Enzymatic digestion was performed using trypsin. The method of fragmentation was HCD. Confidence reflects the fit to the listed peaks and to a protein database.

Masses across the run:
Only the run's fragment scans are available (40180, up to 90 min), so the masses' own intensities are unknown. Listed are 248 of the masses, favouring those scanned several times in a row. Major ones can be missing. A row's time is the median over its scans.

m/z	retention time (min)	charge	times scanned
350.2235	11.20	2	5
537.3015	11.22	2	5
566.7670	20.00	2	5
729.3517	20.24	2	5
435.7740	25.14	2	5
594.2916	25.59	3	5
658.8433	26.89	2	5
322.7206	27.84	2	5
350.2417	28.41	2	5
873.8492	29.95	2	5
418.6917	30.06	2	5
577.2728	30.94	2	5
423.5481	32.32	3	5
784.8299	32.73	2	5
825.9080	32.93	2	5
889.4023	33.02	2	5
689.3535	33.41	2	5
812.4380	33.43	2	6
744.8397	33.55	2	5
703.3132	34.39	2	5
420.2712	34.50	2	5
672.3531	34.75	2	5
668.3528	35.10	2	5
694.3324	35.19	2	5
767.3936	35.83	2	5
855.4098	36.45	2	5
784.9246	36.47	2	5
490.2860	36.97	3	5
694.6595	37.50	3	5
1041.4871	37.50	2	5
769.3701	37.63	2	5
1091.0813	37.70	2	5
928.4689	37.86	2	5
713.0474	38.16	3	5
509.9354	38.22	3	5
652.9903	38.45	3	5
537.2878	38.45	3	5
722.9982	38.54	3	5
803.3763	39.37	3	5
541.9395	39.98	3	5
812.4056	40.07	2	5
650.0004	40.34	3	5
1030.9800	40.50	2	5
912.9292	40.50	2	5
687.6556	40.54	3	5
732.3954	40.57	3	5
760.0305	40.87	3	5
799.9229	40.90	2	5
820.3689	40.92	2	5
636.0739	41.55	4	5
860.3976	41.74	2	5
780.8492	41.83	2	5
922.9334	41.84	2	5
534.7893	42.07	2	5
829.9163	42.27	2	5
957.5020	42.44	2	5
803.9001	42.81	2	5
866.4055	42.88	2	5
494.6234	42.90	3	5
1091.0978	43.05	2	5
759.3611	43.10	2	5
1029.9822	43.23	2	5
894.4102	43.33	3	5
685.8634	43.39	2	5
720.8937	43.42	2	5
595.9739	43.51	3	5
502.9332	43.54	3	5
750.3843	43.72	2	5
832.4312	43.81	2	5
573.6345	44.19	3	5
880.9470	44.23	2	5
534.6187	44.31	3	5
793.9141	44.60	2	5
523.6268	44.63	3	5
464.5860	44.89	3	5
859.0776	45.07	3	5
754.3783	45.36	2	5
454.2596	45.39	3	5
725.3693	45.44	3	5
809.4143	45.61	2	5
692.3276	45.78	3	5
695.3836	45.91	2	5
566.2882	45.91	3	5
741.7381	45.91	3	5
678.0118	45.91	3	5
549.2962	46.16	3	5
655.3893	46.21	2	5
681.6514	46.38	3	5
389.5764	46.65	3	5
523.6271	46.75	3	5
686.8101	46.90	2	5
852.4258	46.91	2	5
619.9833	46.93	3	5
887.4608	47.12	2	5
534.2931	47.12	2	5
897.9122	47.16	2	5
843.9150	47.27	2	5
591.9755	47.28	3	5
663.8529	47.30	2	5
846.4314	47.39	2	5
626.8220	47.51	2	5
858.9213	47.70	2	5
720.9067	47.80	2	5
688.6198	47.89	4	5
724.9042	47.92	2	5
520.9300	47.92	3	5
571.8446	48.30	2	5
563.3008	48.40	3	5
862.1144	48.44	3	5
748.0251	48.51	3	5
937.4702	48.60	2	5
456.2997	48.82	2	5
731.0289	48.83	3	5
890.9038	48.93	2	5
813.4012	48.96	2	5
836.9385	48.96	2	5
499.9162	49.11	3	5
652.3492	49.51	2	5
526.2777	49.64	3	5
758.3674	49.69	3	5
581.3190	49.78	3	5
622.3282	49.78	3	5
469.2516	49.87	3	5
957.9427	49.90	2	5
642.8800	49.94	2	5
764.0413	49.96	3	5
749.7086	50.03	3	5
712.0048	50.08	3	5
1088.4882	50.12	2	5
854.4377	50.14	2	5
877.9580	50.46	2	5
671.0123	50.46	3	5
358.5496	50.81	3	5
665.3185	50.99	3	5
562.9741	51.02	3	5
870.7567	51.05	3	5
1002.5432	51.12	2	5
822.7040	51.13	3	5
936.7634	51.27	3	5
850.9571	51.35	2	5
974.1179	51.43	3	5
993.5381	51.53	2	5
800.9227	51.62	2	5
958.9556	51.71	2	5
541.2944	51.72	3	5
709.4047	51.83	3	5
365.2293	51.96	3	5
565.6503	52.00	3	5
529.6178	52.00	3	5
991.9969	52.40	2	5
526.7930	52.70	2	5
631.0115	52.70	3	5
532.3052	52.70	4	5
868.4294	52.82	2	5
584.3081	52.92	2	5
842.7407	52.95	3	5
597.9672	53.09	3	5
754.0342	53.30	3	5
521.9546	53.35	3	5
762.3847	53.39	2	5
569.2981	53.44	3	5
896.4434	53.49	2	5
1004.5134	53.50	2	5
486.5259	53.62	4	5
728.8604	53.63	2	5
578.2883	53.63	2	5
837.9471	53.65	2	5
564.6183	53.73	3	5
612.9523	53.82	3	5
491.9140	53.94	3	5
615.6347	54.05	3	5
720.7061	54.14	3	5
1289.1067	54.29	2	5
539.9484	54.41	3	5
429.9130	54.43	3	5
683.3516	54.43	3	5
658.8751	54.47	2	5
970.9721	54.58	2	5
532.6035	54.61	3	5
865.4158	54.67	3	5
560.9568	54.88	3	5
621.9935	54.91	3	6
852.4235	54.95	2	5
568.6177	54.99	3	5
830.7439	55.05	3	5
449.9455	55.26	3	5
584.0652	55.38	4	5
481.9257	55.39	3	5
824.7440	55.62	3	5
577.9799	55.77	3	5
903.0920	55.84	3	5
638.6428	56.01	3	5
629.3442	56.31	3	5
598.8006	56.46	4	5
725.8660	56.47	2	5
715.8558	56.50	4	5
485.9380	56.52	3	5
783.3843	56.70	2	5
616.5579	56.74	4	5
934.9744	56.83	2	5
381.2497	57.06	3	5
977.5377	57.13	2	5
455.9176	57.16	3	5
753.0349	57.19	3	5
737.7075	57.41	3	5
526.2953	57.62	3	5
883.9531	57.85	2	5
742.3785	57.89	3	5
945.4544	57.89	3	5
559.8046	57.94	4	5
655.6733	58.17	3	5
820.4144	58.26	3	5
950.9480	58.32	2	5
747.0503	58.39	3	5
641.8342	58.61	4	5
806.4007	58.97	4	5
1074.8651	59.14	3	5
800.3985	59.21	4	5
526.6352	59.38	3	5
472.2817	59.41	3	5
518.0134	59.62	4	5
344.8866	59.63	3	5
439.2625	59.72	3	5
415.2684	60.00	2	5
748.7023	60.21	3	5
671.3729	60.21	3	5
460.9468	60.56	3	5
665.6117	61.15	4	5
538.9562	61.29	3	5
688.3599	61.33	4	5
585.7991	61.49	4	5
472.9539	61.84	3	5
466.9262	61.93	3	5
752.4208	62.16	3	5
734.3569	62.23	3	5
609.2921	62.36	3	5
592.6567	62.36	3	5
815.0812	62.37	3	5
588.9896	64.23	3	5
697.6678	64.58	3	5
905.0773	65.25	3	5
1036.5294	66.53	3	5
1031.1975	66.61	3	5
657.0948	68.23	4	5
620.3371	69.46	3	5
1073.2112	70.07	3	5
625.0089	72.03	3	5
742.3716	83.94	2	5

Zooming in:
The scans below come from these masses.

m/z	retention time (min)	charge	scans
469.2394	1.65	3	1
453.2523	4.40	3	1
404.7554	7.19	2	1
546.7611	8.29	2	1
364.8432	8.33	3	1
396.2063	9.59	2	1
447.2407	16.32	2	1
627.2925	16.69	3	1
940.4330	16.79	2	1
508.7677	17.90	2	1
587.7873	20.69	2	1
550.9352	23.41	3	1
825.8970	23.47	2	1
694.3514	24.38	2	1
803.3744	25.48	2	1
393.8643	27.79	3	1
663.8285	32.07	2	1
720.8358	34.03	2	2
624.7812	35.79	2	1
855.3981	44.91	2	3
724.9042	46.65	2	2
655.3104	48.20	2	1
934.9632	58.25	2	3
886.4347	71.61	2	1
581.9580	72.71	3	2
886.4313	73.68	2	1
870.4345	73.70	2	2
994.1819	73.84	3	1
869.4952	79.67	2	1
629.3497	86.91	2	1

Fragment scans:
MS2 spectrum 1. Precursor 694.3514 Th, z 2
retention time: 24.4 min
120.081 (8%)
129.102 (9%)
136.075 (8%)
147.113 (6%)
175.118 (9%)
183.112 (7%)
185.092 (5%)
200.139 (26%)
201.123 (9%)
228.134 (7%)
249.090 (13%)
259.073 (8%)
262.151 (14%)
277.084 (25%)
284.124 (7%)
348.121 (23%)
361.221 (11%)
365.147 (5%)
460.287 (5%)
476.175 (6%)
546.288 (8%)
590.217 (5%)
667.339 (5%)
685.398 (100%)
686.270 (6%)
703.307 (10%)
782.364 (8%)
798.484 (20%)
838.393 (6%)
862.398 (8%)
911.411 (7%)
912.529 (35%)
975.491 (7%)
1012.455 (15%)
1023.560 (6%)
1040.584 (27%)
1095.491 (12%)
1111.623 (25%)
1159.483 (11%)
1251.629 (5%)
Identified fragments: y1 +R 175.118; y2 +S 262.151; y3 +V 361.221; y4 +V 460.287; y6 +PQ 685.398; y7 +L 798.484; y8 +N 912.529; y9 +Q 1040.584; y10 +A 1111.623; b2 +M[+15.9949]E 277.084; b3 +A 348.121; b4 +Q 476.175; b5 +N 590.217; b6 +L 703.307; y9-NH3 1023.560; b2-H2O 259.073; b3-CH4SO 284.124; a2 249.090; NL-CO internal 200.139; NL internal 228.134
What it could be: {"M[+15.9949]EAQNLPQVVSR": "firm, 99%"}

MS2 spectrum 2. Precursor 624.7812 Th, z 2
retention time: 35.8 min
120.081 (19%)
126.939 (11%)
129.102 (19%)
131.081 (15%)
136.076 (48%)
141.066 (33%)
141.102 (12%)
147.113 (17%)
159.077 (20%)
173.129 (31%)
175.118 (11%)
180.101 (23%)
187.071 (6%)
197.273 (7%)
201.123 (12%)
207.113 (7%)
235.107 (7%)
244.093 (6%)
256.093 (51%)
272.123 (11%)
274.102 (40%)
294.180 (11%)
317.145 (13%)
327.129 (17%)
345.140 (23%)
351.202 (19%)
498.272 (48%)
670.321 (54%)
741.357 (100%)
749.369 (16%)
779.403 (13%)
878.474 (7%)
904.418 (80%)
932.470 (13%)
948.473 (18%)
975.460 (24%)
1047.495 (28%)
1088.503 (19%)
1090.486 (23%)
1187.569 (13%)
Identified fragments: y1 +K 147.113; y2 +F 294.180; y3 +G 351.202; y4 +F 498.272; y6 +GD 670.321; y7 +A 741.357; y8 +Y 904.418; y9 +A 975.460; y10 +D 1090.486; b2 +GT 159.077; b3 +D 274.102; b4 +A 345.140; y1-H2O 129.102; b2-H2O 141.066; b3-H2O 256.093; b4-H2O 327.129; a2 131.081; a4 317.145; DA internal 187.071; AY-CO internal 207.113; AY internal 235.107; AGD internal 244.093; imm(F) 120.081; imm(Y) 136.076
What it could be: {"GTDAYAGDFGFK": "firm, 99%"}

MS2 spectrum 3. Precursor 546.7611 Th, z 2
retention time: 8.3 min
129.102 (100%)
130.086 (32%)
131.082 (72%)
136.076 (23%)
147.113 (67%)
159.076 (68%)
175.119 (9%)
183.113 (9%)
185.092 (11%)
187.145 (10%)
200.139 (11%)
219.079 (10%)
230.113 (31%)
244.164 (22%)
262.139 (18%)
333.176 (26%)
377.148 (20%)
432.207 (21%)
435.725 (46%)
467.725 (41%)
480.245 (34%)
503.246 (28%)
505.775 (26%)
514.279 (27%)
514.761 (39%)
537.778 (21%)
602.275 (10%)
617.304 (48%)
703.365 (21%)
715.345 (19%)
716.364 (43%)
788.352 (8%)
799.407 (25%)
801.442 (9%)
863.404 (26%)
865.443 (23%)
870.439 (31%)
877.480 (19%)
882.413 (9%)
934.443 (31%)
Identified fragments: y1 +K 147.113; y2 +D 262.139; y3 +A 333.176; y4 +F 480.245; y5 +H 617.304; y7 +M[+15.9949]V 863.404; y7^2 432.207; y8 +A 934.443; y8^2 467.725; y9^2 +A 503.246; b2 +SA 159.076; b3 +A 230.113; b4 +M[+15.9949] 377.148; y1-H2O 129.102; y1-NH3 130.086; y7-CH4SO 799.407; y8-CH4SO 870.439; y8-CH4SO^2 435.725; b9-CH4SO 882.413; a2 131.082; parent-CH4SO^2 514.761; AM[+15.9949] internal 219.079
What it could be: {"SAAM[+15.9949]VHFADK": "firm, 99%"}

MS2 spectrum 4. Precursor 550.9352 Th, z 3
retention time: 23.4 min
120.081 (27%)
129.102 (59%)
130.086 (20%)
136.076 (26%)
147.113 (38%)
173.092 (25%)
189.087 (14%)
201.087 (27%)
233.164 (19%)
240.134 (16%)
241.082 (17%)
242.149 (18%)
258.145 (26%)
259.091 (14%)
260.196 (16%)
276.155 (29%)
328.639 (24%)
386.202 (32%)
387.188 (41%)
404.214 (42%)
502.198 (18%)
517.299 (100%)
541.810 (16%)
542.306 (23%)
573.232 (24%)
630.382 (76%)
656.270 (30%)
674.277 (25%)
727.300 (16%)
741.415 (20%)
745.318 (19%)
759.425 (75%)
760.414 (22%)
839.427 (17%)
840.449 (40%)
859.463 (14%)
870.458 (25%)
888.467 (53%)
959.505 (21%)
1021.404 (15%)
Identified fragments: y1 +K 147.113; y2 +E 276.155; y3 +Q 404.214; y4 +L 517.299; y5 +L 630.382; y6 +E 759.425; y7 +E 888.467; y8 +A 959.505; b2 +EK 258.145; y1-H2O 129.102; y1-NH3 130.086; y3-H2O 386.202; y3-NH3 387.188; y6-H2O 741.415; y7-H2O 870.458; b2-H2O 240.134; b4-H2O 502.198; b5-H2O 573.232; b6-H2O 674.277; b7-H2O 745.318; AT internal 173.092; AE internal 201.087; EE-H2O internal 241.082; LQ internal 242.149; EE internal 259.091
What it could be: {"EKM[+15.9949]DATAEELLQEK": "firm, 99%"}

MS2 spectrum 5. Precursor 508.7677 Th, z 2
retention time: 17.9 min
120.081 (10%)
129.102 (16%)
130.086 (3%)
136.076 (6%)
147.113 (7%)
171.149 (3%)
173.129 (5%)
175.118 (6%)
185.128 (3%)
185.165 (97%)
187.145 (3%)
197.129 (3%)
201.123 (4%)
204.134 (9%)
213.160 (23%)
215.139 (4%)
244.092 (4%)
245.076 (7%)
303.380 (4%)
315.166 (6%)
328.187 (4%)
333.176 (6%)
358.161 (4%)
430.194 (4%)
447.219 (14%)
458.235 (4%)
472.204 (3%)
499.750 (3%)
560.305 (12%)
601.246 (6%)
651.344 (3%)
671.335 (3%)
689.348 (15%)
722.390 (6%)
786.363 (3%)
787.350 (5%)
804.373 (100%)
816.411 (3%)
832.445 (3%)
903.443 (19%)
Identified fragments: y1 +K 147.113; y2 +G 204.134; y3 +E 333.176; y4 +N 447.219; y5 +L 560.305; y6 +E 689.348; y7 +D 804.373; y8 +V 903.443; b2 +LV 213.160; b3 +D 328.187; y1-H2O 129.102; y1-NH3 130.086; y3-H2O 315.166; y4-NH3 430.194; y6-H2O 671.335; y7-H2O 786.363; y7-NH3 787.350; a2 185.165; NE internal 244.092; DE internal 245.076; DEL internal 358.161; DELN internal 472.204
What it could be: {"LVDELNEGK": "firm, 99%"}

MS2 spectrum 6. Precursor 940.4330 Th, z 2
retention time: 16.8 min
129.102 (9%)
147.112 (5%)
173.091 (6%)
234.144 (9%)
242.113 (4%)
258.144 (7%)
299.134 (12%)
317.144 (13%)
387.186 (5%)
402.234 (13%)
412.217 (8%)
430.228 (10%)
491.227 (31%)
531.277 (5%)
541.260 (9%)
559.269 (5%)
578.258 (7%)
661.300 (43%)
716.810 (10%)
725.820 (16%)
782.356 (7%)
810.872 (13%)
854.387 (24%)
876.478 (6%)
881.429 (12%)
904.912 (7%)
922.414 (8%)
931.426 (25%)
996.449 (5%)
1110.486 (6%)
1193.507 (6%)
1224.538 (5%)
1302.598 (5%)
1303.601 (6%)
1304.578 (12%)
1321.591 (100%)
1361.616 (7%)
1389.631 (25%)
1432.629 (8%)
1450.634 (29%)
Identified fragments: y1 +K 147.112; y2 +S 234.144; y4 +PC[+57.0215] 491.227; y5 +S 578.258; y7 +RF 881.429; y8 +D 996.449; y9 +N 1110.486; y10 +N 1224.538; y11 +P 1321.591; y11^2 661.300; y12 +E 1450.634; y12^2 725.820; y13^2 +I 782.356; y14^2 +G 810.872; y15^2 +S 854.387; y16^2 +T 904.912; b2 +AT 173.091; b4 +SG 317.144; b5 +I 430.228; b6 +E 559.269; b12 1302.598; b13 +S 1389.631; y1-H2O 129.102; y12-H2O 1432.629; y12-H2O^2 716.810; b3-H2O 242.113; b4-H2O 299.134; b5-H2O 412.217; b6-H2O 541.260; a5 402.234; a6 531.277; parent-H2O^2 931.426; SGI internal 258.144; SGIE internal 387.186; b12 isotope 1303.601
What it could be: {"ATSGIEPNNDRFSPC[+57.0215]SK": "firm, 99%"}

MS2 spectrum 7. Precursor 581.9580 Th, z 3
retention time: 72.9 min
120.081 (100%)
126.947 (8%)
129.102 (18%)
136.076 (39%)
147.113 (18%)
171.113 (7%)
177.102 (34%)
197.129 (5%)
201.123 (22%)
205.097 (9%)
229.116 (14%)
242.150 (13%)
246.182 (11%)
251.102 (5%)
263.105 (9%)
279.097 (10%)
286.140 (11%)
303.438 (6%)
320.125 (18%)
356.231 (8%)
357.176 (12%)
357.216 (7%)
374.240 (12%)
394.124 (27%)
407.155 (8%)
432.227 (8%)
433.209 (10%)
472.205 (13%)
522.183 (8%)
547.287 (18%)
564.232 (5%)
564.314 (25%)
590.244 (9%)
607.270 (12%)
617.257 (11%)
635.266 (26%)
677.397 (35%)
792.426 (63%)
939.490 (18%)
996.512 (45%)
Identified fragments: y1 +K 147.113; y2 +V 246.182; y3 +Q 374.240; y4 +W[+3.9949] 564.314; y5 +L 677.397; y6 +D 792.426; y7 +F 939.490; y8 +G 996.512; b2 +YD 279.097; b3 +D 394.124; b5 +IG 564.232; b6 +A 635.266; y1-H2O 129.102; y3-H2O 356.231; y3-NH3 357.216; y4-NH3 547.287; b6-H2O 617.257; a2 251.102; a6 607.270; IG internal 171.113; GF-CO internal 177.102; DI-CO internal 201.123; GF internal 205.097; DI internal 229.116; IGA internal 242.150; FD internal 263.105; DIG internal 286.140; GFD internal 320.125; DIGA internal 357.176; LW[+3.9949]Q internal 432.227; IGFD internal 433.209; imm(F) 120.081; imm(Y) 136.076
What it could be: {"YDDIGAIGFDLW[+3.9949]QVK": "good, 90%"}

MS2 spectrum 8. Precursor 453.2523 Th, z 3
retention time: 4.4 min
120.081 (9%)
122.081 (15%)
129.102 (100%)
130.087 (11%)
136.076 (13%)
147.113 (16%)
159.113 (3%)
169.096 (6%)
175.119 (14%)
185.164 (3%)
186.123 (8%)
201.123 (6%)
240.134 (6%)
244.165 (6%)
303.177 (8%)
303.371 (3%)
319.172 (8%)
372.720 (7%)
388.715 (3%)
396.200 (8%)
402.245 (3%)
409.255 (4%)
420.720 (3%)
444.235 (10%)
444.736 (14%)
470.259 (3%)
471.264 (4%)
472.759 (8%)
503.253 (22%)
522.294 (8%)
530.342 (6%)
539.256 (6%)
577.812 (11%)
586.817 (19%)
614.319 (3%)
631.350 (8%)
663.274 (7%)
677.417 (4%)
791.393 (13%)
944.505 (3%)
Identified fragments: y1 +R 175.119; y2 +Q 303.177; y4 +AE 503.253; y5 +K 631.350; y6^2 +L 372.720; y8 +AE 944.505; y8^2 472.759; y9^2 +V 522.294; y10^2 +E 586.817; b2 +GK 186.123; b6 614.319; y10-H2O^2 577.812; b2-NH3 169.096
What it could be: {"GKEVAELKAEQR": "firm, 99%"}

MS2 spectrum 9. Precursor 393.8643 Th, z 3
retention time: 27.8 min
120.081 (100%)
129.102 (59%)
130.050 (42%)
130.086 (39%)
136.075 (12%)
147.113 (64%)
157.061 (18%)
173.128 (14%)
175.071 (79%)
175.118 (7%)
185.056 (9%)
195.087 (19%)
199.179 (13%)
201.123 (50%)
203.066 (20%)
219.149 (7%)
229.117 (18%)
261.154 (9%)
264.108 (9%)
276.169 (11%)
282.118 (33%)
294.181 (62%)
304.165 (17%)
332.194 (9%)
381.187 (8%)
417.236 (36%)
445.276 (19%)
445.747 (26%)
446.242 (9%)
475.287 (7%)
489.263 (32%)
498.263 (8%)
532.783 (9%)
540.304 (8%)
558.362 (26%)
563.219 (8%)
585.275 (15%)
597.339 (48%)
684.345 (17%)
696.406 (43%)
Identified fragments: y1 +K 147.113; y2 +F 294.181; y5 +GFV 597.339; y6 +V 696.406; y7^2 +H 417.236; y8^2 +G 445.747; y9^2 +S 489.263; y10^2 +S 532.783; b2 +DS 203.066; y1-H2O 129.102; y1-NH3 130.086; y2-H2O 276.169; b2-H2O 185.056; a2 175.071; GH internal 195.087; SGH-H2O internal 264.108; SGH internal 282.118; VGF internal 304.165; SGHV internal 381.187; imm(F) 120.081
What it could be: {"DSSGHVGFVFK": "firm, 99%"}

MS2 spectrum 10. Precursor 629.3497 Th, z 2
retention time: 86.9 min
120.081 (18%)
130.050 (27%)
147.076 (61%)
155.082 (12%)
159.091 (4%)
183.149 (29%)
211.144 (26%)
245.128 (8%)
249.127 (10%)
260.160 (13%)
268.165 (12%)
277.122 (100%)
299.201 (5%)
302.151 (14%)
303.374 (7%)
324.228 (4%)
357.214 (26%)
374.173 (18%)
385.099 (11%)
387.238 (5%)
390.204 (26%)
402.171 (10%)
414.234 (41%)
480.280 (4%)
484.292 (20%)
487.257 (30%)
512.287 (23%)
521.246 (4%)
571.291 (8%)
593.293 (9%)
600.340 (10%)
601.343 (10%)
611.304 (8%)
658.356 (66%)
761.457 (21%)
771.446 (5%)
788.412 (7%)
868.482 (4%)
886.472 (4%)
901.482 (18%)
Identified fragments: y1 +Q 147.076; y2 +L 260.160; y3 +P 357.214; y4 +G 414.234; y6 +PF 658.356; y7 +L 771.446; y8 +P 868.482; b2 +IM[+31.9898] 277.122; b3 +I 390.204; b4 +P 487.257; b5 +L 600.340; b8 +PFG 901.482; y1-NH3 130.050; a2 249.127; GP internal 155.082; IP-CO internal 183.149; IP internal 211.144; PF internal 245.128; GPL internal 268.165; PFG internal 302.151; IPL internal 324.228; M[+31.9898]IP internal 374.173; PLPFG internal 512.287; imm(F) 120.081
What it could be: {"IM[+31.9898]IPLPFGPLQ": "good, 90%"}

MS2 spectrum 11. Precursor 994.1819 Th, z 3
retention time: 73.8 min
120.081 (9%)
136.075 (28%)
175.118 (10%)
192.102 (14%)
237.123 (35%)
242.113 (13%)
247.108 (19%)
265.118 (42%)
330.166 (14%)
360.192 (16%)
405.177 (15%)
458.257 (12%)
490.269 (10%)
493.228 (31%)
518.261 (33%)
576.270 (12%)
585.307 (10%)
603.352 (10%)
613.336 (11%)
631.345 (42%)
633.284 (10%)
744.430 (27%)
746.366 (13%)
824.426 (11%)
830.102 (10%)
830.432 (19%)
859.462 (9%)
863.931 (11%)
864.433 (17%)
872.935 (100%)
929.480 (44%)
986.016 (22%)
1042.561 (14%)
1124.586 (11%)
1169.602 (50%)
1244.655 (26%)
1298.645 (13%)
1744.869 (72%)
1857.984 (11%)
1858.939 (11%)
Identified fragments: y1 +R 175.118; y10 1169.602; y10^2 585.307; y11 +E 1298.645; y15 1744.869; y15^2 872.935; y16^2 +I 929.480; y17^2 +I 986.016; y18^2 +L 1042.561; y22^2 1244.655; b2 +YT 265.118; b4 +LD 493.228; y15-H2O^2 863.931; y15-NH3^2 864.433; b2-H2O 247.108; b3-H2O 360.192; a2 237.123; PGS internal 242.113; TLD internal 330.166; PGSY internal 405.177; PGSYL internal 518.261; PTTFE internal 576.270; PGSYLI internal 631.345; imm(F) 120.081; imm(Y) 136.075
What it could be: {"YTLDPGSYLIIPTTFEPNHTGEFIVR": "good, 90%"}

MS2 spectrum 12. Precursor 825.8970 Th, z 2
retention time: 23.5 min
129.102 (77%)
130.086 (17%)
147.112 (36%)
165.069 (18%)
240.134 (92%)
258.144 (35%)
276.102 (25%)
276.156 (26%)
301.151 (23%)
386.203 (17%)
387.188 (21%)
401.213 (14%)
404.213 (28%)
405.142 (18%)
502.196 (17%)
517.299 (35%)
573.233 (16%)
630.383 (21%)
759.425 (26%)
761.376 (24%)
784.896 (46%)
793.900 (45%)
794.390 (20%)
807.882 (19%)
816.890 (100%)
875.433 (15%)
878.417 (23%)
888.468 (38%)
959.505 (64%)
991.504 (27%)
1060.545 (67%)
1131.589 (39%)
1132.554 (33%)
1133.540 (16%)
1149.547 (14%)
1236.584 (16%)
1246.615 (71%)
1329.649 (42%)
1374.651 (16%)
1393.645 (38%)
The same neutral mass as scan 4, at another charge and at about the same time. Shared peaks include scan 4's y1, y2, y3, y4, y5, y6, y7 and y8.
Identified fragments: y1 +K 147.112; y2 +E 276.156; y3 +Q 404.213; y4 +L 517.299; y5 +L 630.383; y6 +E 759.425; y7 +E 888.468; y8 +A 959.505; y9 +T 1060.545; y10 +A 1131.589; y11 +D 1246.615; y12 +M[+15.9949] 1393.645; y13^2 +K 761.376; b2 +EK 258.144; y1-H2O 129.102; y1-NH3 130.086; y3-H2O 386.203; y3-NH3 387.188; y12-CH4SO 1329.649; b2-H2O 240.134; b4-H2O 502.196; b5-H2O 573.233; parent-CH4SO^2 793.900; parent-H2O^2 816.890
What it could be: {"EKM[+15.9949]DATAEELLQEK": "firm, 99%"}

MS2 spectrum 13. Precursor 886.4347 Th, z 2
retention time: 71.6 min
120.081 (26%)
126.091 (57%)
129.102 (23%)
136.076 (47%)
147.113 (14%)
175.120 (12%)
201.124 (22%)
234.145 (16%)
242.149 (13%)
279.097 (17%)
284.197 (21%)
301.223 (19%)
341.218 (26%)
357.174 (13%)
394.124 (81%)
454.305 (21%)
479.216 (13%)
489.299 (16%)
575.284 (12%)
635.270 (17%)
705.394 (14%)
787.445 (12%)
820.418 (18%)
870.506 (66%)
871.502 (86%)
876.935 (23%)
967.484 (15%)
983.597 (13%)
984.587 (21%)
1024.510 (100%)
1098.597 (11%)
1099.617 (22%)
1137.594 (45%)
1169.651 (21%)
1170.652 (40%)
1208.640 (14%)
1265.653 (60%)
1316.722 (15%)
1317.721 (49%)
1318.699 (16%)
Against scan 7, the neutral mass is about 28.00 Da heavier. The peaks in common include that scan's b2, b3, b6 and y1. Moved by the same mass: scan 7's y5 to 705.394, y6 to 820.418, y7 to 967.484, y8 to 1024.510.
Identified fragments: y1 +K 147.113; y5 705.394; y6 +D 820.418; y7 +F 967.484; y8 +G 1024.510; y9 +I 1137.594; y10 +A 1208.640; y11 +G 1265.653; b2 +YD 279.097; b3 +D 394.124; b6 +IGA 635.270; y1-H2O 129.102; y4-NH3 575.284; IGA internal 242.149; DIGA internal 357.174; imm(F) 120.081; imm(Y) 136.076
What it could be: {"YDDIGAIGFDLW[+31.9898]QVK": "good, 85%"}

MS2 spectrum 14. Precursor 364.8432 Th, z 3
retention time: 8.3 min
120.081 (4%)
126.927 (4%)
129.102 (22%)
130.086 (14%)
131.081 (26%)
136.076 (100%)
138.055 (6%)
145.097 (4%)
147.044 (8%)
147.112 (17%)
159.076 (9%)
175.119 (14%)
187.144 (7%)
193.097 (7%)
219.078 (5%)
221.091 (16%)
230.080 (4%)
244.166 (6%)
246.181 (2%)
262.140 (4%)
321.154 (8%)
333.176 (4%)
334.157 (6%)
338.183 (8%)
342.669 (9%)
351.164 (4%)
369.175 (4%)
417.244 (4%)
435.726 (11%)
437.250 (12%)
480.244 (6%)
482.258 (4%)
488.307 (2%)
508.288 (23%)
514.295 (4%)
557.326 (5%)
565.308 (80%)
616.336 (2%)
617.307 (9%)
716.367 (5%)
Same neutral mass as scan 3, at another charge and at about the same time. Shared peaks include that scan's b2, y1, y2, y3, y4 and y5.
Identified fragments: y1 +K 147.112; y2 +D 262.140; y3 +A 333.176; y4 +F 480.244; y5 +H 617.307; y6 +V 716.367; b2 +SA 159.076; y1-H2O 129.102; y1-NH3 130.086; a2 131.081; imm(F) 120.081
What it could be: {"SAAM[+15.9949]VHFADK": "firm, 99%"}

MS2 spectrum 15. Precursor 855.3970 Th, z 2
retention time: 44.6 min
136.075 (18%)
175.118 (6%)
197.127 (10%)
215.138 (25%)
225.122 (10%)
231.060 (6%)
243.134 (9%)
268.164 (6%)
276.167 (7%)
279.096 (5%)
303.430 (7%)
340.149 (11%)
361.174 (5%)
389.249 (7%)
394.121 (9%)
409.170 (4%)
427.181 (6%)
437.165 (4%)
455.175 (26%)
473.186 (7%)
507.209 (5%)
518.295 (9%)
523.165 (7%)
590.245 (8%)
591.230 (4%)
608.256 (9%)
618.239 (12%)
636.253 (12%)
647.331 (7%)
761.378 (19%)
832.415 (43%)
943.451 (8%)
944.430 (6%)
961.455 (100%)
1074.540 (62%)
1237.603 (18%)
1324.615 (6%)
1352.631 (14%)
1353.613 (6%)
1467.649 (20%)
Identified fragments: y1 +R 175.118; y2 +T 276.167; y3 +L 389.249; y4 +E 518.295; y5 +E 647.331; y6 +N 761.378; y7 +A 832.415; y8 +E 961.455; y9 +I 1074.540; y10 +Y 1237.603; y11 +D 1352.631; y12 +D 1467.649; b2 +EL 243.134; b4 +DD 473.186; b5 +Y 636.253; y8-H2O 943.451; y8-NH3 944.430; b2-H2O 225.122; b3-H2O 340.149; b4-H2O 455.175; b5-H2O 618.239; a2 215.138; a5 608.256; DD internal 231.060; DY internal 279.096; DDY internal 394.121; LDDY internal 507.209; imm(Y) 136.075
What it could be: {"ELDDYIEANEELTR": "firm, 99%"}

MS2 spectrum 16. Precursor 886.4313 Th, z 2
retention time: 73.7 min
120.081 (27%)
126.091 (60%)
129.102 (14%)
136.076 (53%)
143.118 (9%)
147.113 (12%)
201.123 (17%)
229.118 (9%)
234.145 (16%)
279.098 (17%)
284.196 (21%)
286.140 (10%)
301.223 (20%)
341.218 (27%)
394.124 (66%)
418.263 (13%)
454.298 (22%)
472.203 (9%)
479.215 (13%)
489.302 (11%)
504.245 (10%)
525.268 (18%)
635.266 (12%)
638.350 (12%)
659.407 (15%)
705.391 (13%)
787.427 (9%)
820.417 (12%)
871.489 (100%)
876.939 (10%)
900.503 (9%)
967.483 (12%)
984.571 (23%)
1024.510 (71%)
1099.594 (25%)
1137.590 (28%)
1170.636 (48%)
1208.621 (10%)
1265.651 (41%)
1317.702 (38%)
Same precursor as scan 13, but 2 min later. Shared peaks include scan 13's y1, y5, y6, y7, y8, y9, y10 and y11.
Identified fragments: y1 +K 147.113; y5 705.391; y6 +D 820.417; y7 +F 967.483; y8 +G 1024.510; y9 +I 1137.590; y10 +A 1208.621; y11 +G 1265.651; b2 +YD 279.098; b3 +D 394.124; b6 +IGA 635.266; y1-H2O 129.102; y8-NH3^2 504.245; DIG internal 286.140; imm(F) 120.081; imm(Y) 136.076
What it could be: {"YDDIGAIGFDLW[+31.9898]QVK": "good, 85%"}

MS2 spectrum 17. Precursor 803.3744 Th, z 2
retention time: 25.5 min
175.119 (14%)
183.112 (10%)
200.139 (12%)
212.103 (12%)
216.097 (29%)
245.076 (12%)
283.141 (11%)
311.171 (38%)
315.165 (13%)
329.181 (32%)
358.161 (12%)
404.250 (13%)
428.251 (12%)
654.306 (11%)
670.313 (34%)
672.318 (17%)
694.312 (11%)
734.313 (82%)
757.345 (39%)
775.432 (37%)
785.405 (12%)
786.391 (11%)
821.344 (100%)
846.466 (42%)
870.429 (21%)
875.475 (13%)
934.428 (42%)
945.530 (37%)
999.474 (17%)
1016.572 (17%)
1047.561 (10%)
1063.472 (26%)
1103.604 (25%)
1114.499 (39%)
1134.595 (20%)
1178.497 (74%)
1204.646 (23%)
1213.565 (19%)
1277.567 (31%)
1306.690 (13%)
Identified fragments: y1 +R 175.119; y6 734.313; y7 +S 821.344; y8 +L 934.428; y9 +E 1063.472; y10 +D 1178.497; y11 +V 1277.567; b3 +ISQ 329.181; b4 +V 428.251; b6 +DE 672.318; b7 +L 785.405; y6-CH4SO 670.313; y7-CH4SO 757.345; y8-CH4SO 870.429; y9-CH4SO 999.474; y10-CH4SO 1114.499; y11-CH4SO 1213.565; y12-H2O^2 694.312; b2-H2O 183.112; b3-H2O 311.171; b6-H2O 654.306; SQ internal 216.097; DE internal 245.076; SQV internal 315.165; DEL internal 358.161
What it could be: {"ISQVDELSPEM[+15.9949]GER": "firm, 99%"}
Another precursor seems to contribute: GATATTSAVAGSAGVGSLK (2+), giving y4 404.250; y9 775.432; y10 846.466; y11 945.530; y12 1016.572; y13 1103.604; y14 1204.646

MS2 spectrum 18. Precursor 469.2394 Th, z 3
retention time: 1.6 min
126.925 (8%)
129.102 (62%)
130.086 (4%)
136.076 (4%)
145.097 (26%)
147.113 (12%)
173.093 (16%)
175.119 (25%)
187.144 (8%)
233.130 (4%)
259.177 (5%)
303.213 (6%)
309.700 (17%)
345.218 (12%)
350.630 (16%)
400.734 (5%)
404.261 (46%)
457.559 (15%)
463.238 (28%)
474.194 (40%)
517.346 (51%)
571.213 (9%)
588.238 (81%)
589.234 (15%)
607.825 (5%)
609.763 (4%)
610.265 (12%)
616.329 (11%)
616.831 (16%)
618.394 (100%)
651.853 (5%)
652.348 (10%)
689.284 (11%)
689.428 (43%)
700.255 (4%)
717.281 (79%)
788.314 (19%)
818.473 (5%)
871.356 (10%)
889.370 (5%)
Identified fragments: y1 +R 175.119; y2 +K 303.213; y3 +T 404.261; y4 +L 517.346; y4^2 259.177; y5 +T 618.394; y5^2 309.700; y6 +A 689.428; y6^2 345.218; y7 +E 818.473; b4 474.194; b5 +N 588.238; b6 +E 717.281; b7 +A 788.314; b8 +T 889.370; y7-H2O^2 400.734; b5-NH3 571.213; b6-NH3 700.255; b6-NH3^2 350.630; b8-H2O 871.356; a6 689.284; parent-H2O^3 463.238; AT-CO internal 145.097; AT internal 173.093
What it could be: {"RSDDNEATLTKR": "firm, 99%"}

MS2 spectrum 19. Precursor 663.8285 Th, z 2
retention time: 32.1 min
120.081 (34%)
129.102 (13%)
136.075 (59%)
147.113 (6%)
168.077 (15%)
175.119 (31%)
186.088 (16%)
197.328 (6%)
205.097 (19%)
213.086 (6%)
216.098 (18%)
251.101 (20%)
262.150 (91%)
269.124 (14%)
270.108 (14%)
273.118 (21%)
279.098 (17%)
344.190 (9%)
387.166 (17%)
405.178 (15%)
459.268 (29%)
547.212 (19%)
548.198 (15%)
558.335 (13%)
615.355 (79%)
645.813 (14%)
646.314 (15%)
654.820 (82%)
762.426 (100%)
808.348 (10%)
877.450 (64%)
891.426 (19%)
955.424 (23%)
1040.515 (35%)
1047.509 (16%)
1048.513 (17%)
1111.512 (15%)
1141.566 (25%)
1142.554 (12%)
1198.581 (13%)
Identified fragments: y1 +R 175.119; y4 +NAV 459.268; y5 +V 558.335; y6 +G 615.355; y7 +F 762.426; y8 +D 877.450; y9 +Y 1040.515; y10 +T 1141.566; y11 +G 1198.581; b2 +QG 186.088; b2-H2O 168.077; b3-H2O 269.124; b3-NH3 270.108; b5-H2O 547.212; b5-NH3 548.198; parent-H2O^2 654.820; FG internal 205.097; YD-CO internal 251.101; YD internal 279.098; imm(F) 120.081; imm(Y) 136.075
What it could be: {"QGTYDFGVNAVR": "firm, 99%"}

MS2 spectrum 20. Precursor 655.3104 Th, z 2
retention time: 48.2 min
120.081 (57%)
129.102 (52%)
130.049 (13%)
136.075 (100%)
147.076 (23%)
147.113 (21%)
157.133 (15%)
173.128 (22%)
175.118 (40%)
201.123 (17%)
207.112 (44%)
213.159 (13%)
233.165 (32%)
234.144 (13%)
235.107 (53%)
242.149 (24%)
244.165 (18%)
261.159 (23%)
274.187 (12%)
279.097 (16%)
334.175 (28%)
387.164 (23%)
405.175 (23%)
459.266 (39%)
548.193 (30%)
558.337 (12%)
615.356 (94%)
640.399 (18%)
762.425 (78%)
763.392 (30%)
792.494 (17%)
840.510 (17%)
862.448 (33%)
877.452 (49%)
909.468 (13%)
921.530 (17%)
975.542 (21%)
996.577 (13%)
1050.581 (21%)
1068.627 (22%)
Relative to scan 19, the neutral mass is about 17.04 Da lighter. Shared peaks include that scan's y1, y4, y5, y6, y7 and y8.
Identified fragments: y1 +R 175.118; y2 +V 274.187; y4 +NA 459.266; y5 +V 558.337; y6 +G 615.356; y7 +F 762.425; y8 +D 877.452; b5 548.193; YD internal 279.097; imm(F) 120.081; imm(Y) 136.075
What it could be: {"[-17.0265]-QGTYDFGVNAVR": "firm, 99%"}

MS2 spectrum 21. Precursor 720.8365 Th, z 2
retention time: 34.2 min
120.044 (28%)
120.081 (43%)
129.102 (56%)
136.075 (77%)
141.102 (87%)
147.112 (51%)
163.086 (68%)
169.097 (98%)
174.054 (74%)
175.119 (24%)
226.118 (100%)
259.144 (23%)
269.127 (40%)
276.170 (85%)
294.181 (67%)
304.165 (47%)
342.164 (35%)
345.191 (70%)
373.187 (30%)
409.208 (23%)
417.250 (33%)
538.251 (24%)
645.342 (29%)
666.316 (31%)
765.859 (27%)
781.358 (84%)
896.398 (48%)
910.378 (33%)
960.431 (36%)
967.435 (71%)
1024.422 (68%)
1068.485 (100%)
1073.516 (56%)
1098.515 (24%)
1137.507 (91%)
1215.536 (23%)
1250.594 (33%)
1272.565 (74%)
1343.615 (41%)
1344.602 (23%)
Identified fragments: y1 +K 147.112; y2 +F 294.181; y3 +D 409.208; y4 +E 538.251; y8 896.398; y9 +A 967.435; y10 +T 1068.485; y12 +GF 1272.565; y13 +A 1343.615; b2 +PA 169.097; b3 +G 226.118; b4 +F 373.187; y1-H2O 129.102; y2-H2O 276.170; a2 141.102; a4 345.191; imm(F) 120.081
What it could be: {"PAGFTADGSVEDFK": "firm, 99%"}

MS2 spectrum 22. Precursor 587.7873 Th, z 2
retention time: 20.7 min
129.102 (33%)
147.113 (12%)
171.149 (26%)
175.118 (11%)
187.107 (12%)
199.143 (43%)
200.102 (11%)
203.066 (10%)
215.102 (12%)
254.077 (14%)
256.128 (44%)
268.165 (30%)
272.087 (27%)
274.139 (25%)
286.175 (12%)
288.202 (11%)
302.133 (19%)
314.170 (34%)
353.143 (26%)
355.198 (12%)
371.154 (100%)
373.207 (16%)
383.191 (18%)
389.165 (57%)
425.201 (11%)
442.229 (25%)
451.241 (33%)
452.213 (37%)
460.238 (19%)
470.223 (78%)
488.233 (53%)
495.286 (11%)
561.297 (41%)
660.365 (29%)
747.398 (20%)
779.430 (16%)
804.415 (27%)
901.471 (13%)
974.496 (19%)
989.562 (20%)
Identified fragments: y1 +R 175.118; y5 561.297; y6 +V 660.365; y7 +S 747.398; y8 +G 804.415; y9 +P 901.471; y9^2 451.241; b4 371.154; y9-H2O^2 442.229; b4-H2O 353.143; SVS-H2O internal 256.128; SVS internal 274.139; VSD internal 302.133; SVSD internal 389.165
What it could be: {"ESGPGSVSDLAR": "firm, 99%"}

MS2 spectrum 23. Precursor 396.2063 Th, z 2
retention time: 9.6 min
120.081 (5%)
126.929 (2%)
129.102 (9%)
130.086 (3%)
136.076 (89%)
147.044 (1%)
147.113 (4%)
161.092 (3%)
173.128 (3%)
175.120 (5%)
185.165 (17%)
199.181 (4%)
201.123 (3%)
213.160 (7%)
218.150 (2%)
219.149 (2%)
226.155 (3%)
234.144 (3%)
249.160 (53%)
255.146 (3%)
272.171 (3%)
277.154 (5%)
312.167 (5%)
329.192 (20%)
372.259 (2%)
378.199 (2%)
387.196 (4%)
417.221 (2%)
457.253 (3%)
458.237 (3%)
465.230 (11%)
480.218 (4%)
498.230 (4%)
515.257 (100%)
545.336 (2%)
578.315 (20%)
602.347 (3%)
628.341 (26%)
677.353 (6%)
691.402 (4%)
Identified fragments: y1 +R 175.120; y2 +P 272.171; y3 +G 329.192; y4 +E 458.237; y5 +G 515.257; y6 +L 628.341; b2 +YL 277.154; y2-NH3 255.146; y3-NH3 312.167; y5-NH3 498.230; a2 249.160; parent-H2O^2 387.196; imm(Y) 136.076
What it could be: {"YLGEGPR": "good, 95%"}

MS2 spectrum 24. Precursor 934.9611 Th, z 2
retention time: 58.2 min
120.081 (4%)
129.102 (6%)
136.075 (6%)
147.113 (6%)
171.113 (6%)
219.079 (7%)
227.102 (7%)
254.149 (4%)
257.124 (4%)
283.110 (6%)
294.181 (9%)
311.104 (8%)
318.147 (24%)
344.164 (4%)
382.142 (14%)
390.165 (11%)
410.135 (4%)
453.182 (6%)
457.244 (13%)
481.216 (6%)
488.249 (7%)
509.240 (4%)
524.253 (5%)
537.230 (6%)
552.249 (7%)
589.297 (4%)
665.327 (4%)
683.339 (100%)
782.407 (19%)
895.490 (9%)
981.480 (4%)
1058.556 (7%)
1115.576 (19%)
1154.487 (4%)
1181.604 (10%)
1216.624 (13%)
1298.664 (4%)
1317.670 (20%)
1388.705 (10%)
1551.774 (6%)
Identified fragments: y1 +K 147.113; y2 +F 294.181; y3 +Y 457.244; y5 +PE 683.339; y6 +V 782.407; y7 +I 895.490; y8 +Y 1058.556; y9 +G 1115.576; y10 +T 1216.624; y11 +T 1317.670; y12 +A 1388.705; y13 +Y 1551.774; b2 +VA 171.113; b3 +M[+15.9949] 318.147; b4 +Y 481.216; b5 +A 552.249; y1-H2O 129.102; y5-H2O 665.327; b3-CH4SO 254.149; b5-CH4SO 488.249; b6-CH4SO 589.297; a5 524.253; AM[+15.9949] internal 219.079; PE internal 227.102; M[+15.9949]Y-CO internal 283.110; M[+15.9949]Y internal 311.104; AM[+15.9949]Y internal 382.142; PEY internal 390.165; AM[+15.9949]YA internal 453.182; PEYF internal 537.230; imm(F) 120.081; imm(Y) 136.075
What it could be: {"VAM[+15.9949]YATTGYIVPEYFK": "firm, 99%"}

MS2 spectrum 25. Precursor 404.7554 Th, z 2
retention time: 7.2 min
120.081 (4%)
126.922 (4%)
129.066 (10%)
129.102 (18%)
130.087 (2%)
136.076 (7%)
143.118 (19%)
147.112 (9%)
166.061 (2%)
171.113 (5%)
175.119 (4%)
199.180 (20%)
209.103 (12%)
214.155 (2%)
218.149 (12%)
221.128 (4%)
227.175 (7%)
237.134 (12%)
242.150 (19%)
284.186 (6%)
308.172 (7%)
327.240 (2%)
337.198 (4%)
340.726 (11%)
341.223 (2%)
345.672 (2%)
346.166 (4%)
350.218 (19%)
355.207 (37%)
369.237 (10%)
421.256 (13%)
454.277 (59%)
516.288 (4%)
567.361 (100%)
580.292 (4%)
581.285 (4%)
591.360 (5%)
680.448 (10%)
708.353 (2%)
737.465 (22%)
Identified fragments: y1 +K 147.112; y2 +A 218.149; y3 +H 355.207; y4 +V 454.277; y5 +I 567.361; y5^2 284.186; y6 +I 680.448; y6^2 340.726; y7 +G 737.465; y7^2 369.237; b2 +AG 129.066; b3 +I 242.150; b6 +IVH 591.360; y1-H2O 129.102; y1-NH3 130.087; y3-H2O 337.198; a3 214.155; GI-CO internal 143.118; GI internal 171.113; II-CO internal 199.180; HA internal 209.103; II internal 227.175; VH internal 237.134; VHA internal 308.172; IVH internal 350.218; IVHA internal 421.256
What it could be: {"AGIIVHAK": "firm, 99%"}

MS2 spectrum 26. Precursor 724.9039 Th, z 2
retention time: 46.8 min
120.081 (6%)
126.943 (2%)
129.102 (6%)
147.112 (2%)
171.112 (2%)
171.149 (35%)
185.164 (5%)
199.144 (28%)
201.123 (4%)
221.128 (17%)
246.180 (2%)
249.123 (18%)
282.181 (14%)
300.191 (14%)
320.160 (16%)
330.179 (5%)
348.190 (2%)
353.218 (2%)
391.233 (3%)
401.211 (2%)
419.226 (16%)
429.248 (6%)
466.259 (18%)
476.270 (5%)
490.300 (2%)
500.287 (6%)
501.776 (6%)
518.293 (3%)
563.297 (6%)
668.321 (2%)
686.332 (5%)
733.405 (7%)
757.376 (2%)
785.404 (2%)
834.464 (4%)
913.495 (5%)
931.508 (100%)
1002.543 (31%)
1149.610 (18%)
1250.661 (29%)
Identified fragments: y1 +K 147.112; y2 +V 246.180; y4 +TE 476.270; y5 +S 563.297; y7 +GL 733.405; y9 +PT 931.508; y9^2 466.259; y10 +A 1002.543; y10^2 501.776; y11 +F 1149.610; y12 +T 1250.661; b2 +VV 199.144; b3 +T 300.191; b5 +FA 518.293; y1-H2O 129.102; y9-H2O 913.495; b3-H2O 282.181; b4-H2O 429.248; b5-H2O 500.287; a2 171.149; a5 490.300; GL internal 171.112; VT internal 201.123; TF-CO internal 221.128; TF internal 249.123; TFA internal 320.160; VTF-H2O internal 330.179; VTF internal 348.190; VTFA internal 419.226; imm(F) 120.081
What it could be: {"VVTFAPTGLSTEVK": "firm, 99%"}

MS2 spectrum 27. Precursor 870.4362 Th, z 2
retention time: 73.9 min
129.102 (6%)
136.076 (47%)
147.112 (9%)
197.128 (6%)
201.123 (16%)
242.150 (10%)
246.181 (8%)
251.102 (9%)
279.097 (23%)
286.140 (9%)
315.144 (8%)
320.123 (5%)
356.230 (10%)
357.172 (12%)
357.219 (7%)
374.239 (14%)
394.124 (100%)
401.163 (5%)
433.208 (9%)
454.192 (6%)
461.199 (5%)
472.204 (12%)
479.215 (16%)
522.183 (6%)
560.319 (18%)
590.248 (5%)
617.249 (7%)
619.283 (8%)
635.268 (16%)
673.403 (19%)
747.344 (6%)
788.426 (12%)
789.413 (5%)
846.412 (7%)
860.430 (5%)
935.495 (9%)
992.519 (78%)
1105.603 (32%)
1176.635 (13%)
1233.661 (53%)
Against scan 7, the neutral mass is about 3.99 Da lighter. The peaks in common include scan 7's b2, b3, b6, y1, y2 and y3. Moved by the same mass: scan 7's y4 to 560.319, y5 to 673.403, y6 to 788.426, y7 to 935.495, y8 to 992.519.
Identified fragments: y1 +K 147.112; y2 +V 246.181; y3 +Q 374.239; y4 +W 560.319; y5 +L 673.403; y6 +D 788.426; y7 +F 935.495; y8 +G 992.519; y9 +I 1105.603; y10 +A 1176.635; y11 +G 1233.661; b2 +YD 279.097; b3 +D 394.124; b6 +IGA 635.268; y1-H2O 129.102; y3-H2O 356.230; b6-H2O 617.249; a2 251.102; IGA internal 242.150; DIG internal 286.140; WQ internal 315.144; GFD internal 320.123; DDIG internal 401.163; IGFD internal 433.208; imm(Y) 136.076
What it could be: {"YDDIGAIGFDLWQVK": "firm, 99%"}

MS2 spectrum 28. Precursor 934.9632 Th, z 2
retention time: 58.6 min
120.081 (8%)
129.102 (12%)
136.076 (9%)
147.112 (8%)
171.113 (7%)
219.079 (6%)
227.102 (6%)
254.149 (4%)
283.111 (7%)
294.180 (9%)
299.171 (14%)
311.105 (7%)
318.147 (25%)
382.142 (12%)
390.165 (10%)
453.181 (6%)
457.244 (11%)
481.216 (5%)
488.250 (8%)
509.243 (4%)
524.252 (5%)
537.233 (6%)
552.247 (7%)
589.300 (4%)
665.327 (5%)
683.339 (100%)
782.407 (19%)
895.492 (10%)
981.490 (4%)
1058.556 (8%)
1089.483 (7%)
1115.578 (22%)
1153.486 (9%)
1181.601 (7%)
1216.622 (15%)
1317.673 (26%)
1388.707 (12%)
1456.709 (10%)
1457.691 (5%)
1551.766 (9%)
The same precursor as scan 24 and at about the same time. Shared peaks include that scan's y6, y7, y8, y9, y10, y11, y12 and y13.
Identified fragments: y1 +K 147.112; y2 +F 294.180; y3 +Y 457.244; y5 +PE 683.339; y6 +V 782.407; y7 +I 895.492; y8 +Y 1058.556; y9 +G 1115.578; y10 +T 1216.622; y11 +T 1317.673; y12 +A 1388.707; y13 +Y 1551.766; b2 +VA 171.113; b3 +M[+15.9949] 318.147; b4 +Y 481.216; b5 +A 552.247; y1-H2O 129.102; y5-H2O 665.327; b3-CH4SO 254.149; b5-CH4SO 488.250; b6-CH4SO 589.300; a5 524.252; AM[+15.9949] internal 219.079; PE internal 227.102; M[+15.9949]Y-CO internal 283.111; M[+15.9949]Y internal 311.105; AM[+15.9949]Y internal 382.142; PEY internal 390.165; AM[+15.9949]YA internal 453.181; PEYF internal 537.233; imm(F) 120.081; imm(Y) 136.076
What it could be: {"VAM[+15.9949]YATTGYIVPEYFK": "firm, 99%"}

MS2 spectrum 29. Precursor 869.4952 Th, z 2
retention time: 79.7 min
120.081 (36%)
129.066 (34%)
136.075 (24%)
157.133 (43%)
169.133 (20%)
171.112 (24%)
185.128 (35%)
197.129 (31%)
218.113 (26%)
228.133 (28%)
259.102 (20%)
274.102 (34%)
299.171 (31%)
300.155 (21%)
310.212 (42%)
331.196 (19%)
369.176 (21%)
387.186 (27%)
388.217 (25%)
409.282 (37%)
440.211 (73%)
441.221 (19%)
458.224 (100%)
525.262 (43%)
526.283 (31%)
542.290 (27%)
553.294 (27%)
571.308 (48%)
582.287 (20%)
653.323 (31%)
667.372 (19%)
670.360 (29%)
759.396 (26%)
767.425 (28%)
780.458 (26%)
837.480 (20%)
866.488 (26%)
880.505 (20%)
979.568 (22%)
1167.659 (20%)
Identified fragments: y3 +GAA 218.113; y4 +L 331.196; y5 +G 388.217; y9 759.396; y13 1167.659; b2 +AI 185.128; b5 +SAD 458.224; b6 +L 571.308; b8 +PV 767.425; b9 +L 880.505; b10 +V 979.568; b5-H2O 440.211; b6-H2O 553.294; a2 157.133; GA internal 129.066; PV-CO internal 169.133; IG internal 171.112; PV internal 197.129; NI internal 228.133; SGN internal 259.102; SAD internal 274.102; GLGA internal 299.171; ADL internal 300.155; LPV internal 310.212; ISAD internal 387.186; PVLV internal 409.282
What it could be: {"AISADLPVLVSGNIGLGAA": "good, 95%"}

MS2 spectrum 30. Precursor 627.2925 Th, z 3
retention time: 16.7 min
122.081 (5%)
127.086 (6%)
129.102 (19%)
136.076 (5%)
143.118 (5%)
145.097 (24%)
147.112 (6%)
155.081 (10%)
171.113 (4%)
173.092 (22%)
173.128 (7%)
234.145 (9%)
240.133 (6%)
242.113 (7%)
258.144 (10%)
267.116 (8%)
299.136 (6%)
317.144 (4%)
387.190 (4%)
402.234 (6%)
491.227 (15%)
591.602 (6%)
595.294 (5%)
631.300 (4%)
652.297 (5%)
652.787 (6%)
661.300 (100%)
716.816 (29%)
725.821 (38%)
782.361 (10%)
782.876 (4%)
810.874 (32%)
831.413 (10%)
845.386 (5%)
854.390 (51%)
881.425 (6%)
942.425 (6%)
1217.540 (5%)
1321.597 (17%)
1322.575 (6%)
The same neutral mass as scan 6, in a different charge state and at about the same time. Shared peaks include that scan's y4, y7, y11, y11^2, y12^2, y13^2, y14^2 and y15^2.
Identified fragments: y1 +K 147.112; y2 +S 234.145; y4 +PC[+57.0215] 491.227; y7 +RFS 881.425; y11 1321.597; y11^2 661.300; y12^2 +E 725.821; y13^2 +I 782.361; y14^2 +G 810.874; y15^2 +S 854.390; b2 +AT 173.092; b4 +SG 317.144; y1-H2O 129.102; y11-H2O^2 652.297; y11-NH3^2 652.787; y12-H2O^2 716.816; y15-H2O^2 845.386; b2-H2O 155.081; b3-H2O 242.113; b4-H2O 299.136; a2 145.097; GI-CO internal 143.118; GI internal 171.113; SGI-H2O internal 240.133; SGI internal 258.144; SGIE internal 387.190
What it could be: {"ATSGIEPNNDRFSPC[+57.0215]SK": "firm, 99%"}

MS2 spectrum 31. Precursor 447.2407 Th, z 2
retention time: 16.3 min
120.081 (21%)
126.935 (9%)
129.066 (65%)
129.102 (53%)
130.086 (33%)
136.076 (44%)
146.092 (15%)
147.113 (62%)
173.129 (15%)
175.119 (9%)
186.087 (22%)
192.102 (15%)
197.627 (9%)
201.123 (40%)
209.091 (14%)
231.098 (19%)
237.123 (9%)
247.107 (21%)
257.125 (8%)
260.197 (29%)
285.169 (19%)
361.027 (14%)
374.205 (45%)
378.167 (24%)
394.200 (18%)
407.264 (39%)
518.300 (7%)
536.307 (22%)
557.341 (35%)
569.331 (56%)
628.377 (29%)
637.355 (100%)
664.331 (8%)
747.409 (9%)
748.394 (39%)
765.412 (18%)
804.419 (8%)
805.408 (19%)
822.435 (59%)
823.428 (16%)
Identified fragments: y1 +K 147.113; y2 +L 260.197; y3 +F 407.264; y4 +E 536.307; y5 +T 637.355; y6 +Q 765.412; y7 +G 822.435; b2 +AG 129.066; b3 +Q 257.125; y1-H2O 129.102; y1-NH3 130.086; y4-H2O 518.300; y6-H2O 747.409; y6-NH3 748.394; y6-H2O^2 374.205; y7-H2O 804.419; y7-NH3 805.408; GQ internal 186.087; TE internal 231.098; TEF internal 378.167; imm(F) 120.081
What it could be: {"AGQTEFLK": "firm, 99%"}

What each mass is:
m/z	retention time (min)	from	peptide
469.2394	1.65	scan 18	RSDDNEATLTKR
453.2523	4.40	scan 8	GKEVAELKAEQR
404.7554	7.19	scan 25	AGIIVHAK
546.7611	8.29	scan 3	SAAM[+15.9949]VHFADK
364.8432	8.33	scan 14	SAAM[+15.9949]VHFADK
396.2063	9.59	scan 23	YLGEGPR
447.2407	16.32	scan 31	AGQTEFLK
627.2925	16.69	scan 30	ATSGIEPNNDRFSPC[+57.0215]SK
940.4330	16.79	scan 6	ATSGIEPNNDRFSPC[+57.0215]SK
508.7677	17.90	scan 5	LVDELNEGK
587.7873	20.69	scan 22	ESGPGSVSDLAR
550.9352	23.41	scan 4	EKM[+15.9949]DATAEELLQEK
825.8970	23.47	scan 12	EKM[+15.9949]DATAEELLQEK
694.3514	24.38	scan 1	M[+15.9949]EAQNLPQVVSR
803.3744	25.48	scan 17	ISQVDELSPEM[+15.9949]GER
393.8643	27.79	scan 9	DSSGHVGFVFK
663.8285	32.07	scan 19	QGTYDFGVNAVR
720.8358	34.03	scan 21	PAGFTADGSVEDFK
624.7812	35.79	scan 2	GTDAYAGDFGFK
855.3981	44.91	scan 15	ELDDYIEANEELTR
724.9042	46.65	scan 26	VVTFAPTGLSTEVK
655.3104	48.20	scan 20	[-17.0265]-QGTYDFGVNAVR
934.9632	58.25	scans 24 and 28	VAM[+15.9949]YATTGYIVPEYFK
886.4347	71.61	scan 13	YDDIGAIGFDLW[+31.9898]QVK
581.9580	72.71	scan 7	YDDIGAIGFDLW[+3.9949]QVK
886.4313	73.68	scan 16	YDDIGAIGFDLW[+31.9898]QVK
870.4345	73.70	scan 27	YDDIGAIGFDLWQVK
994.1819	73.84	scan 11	YTLDPGSYLIIPTTFEPNHTGEFIVR
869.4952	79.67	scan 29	AISADLPVLVSGNIGLGAA
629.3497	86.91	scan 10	IM[+31.9898]IPLPFGPLQ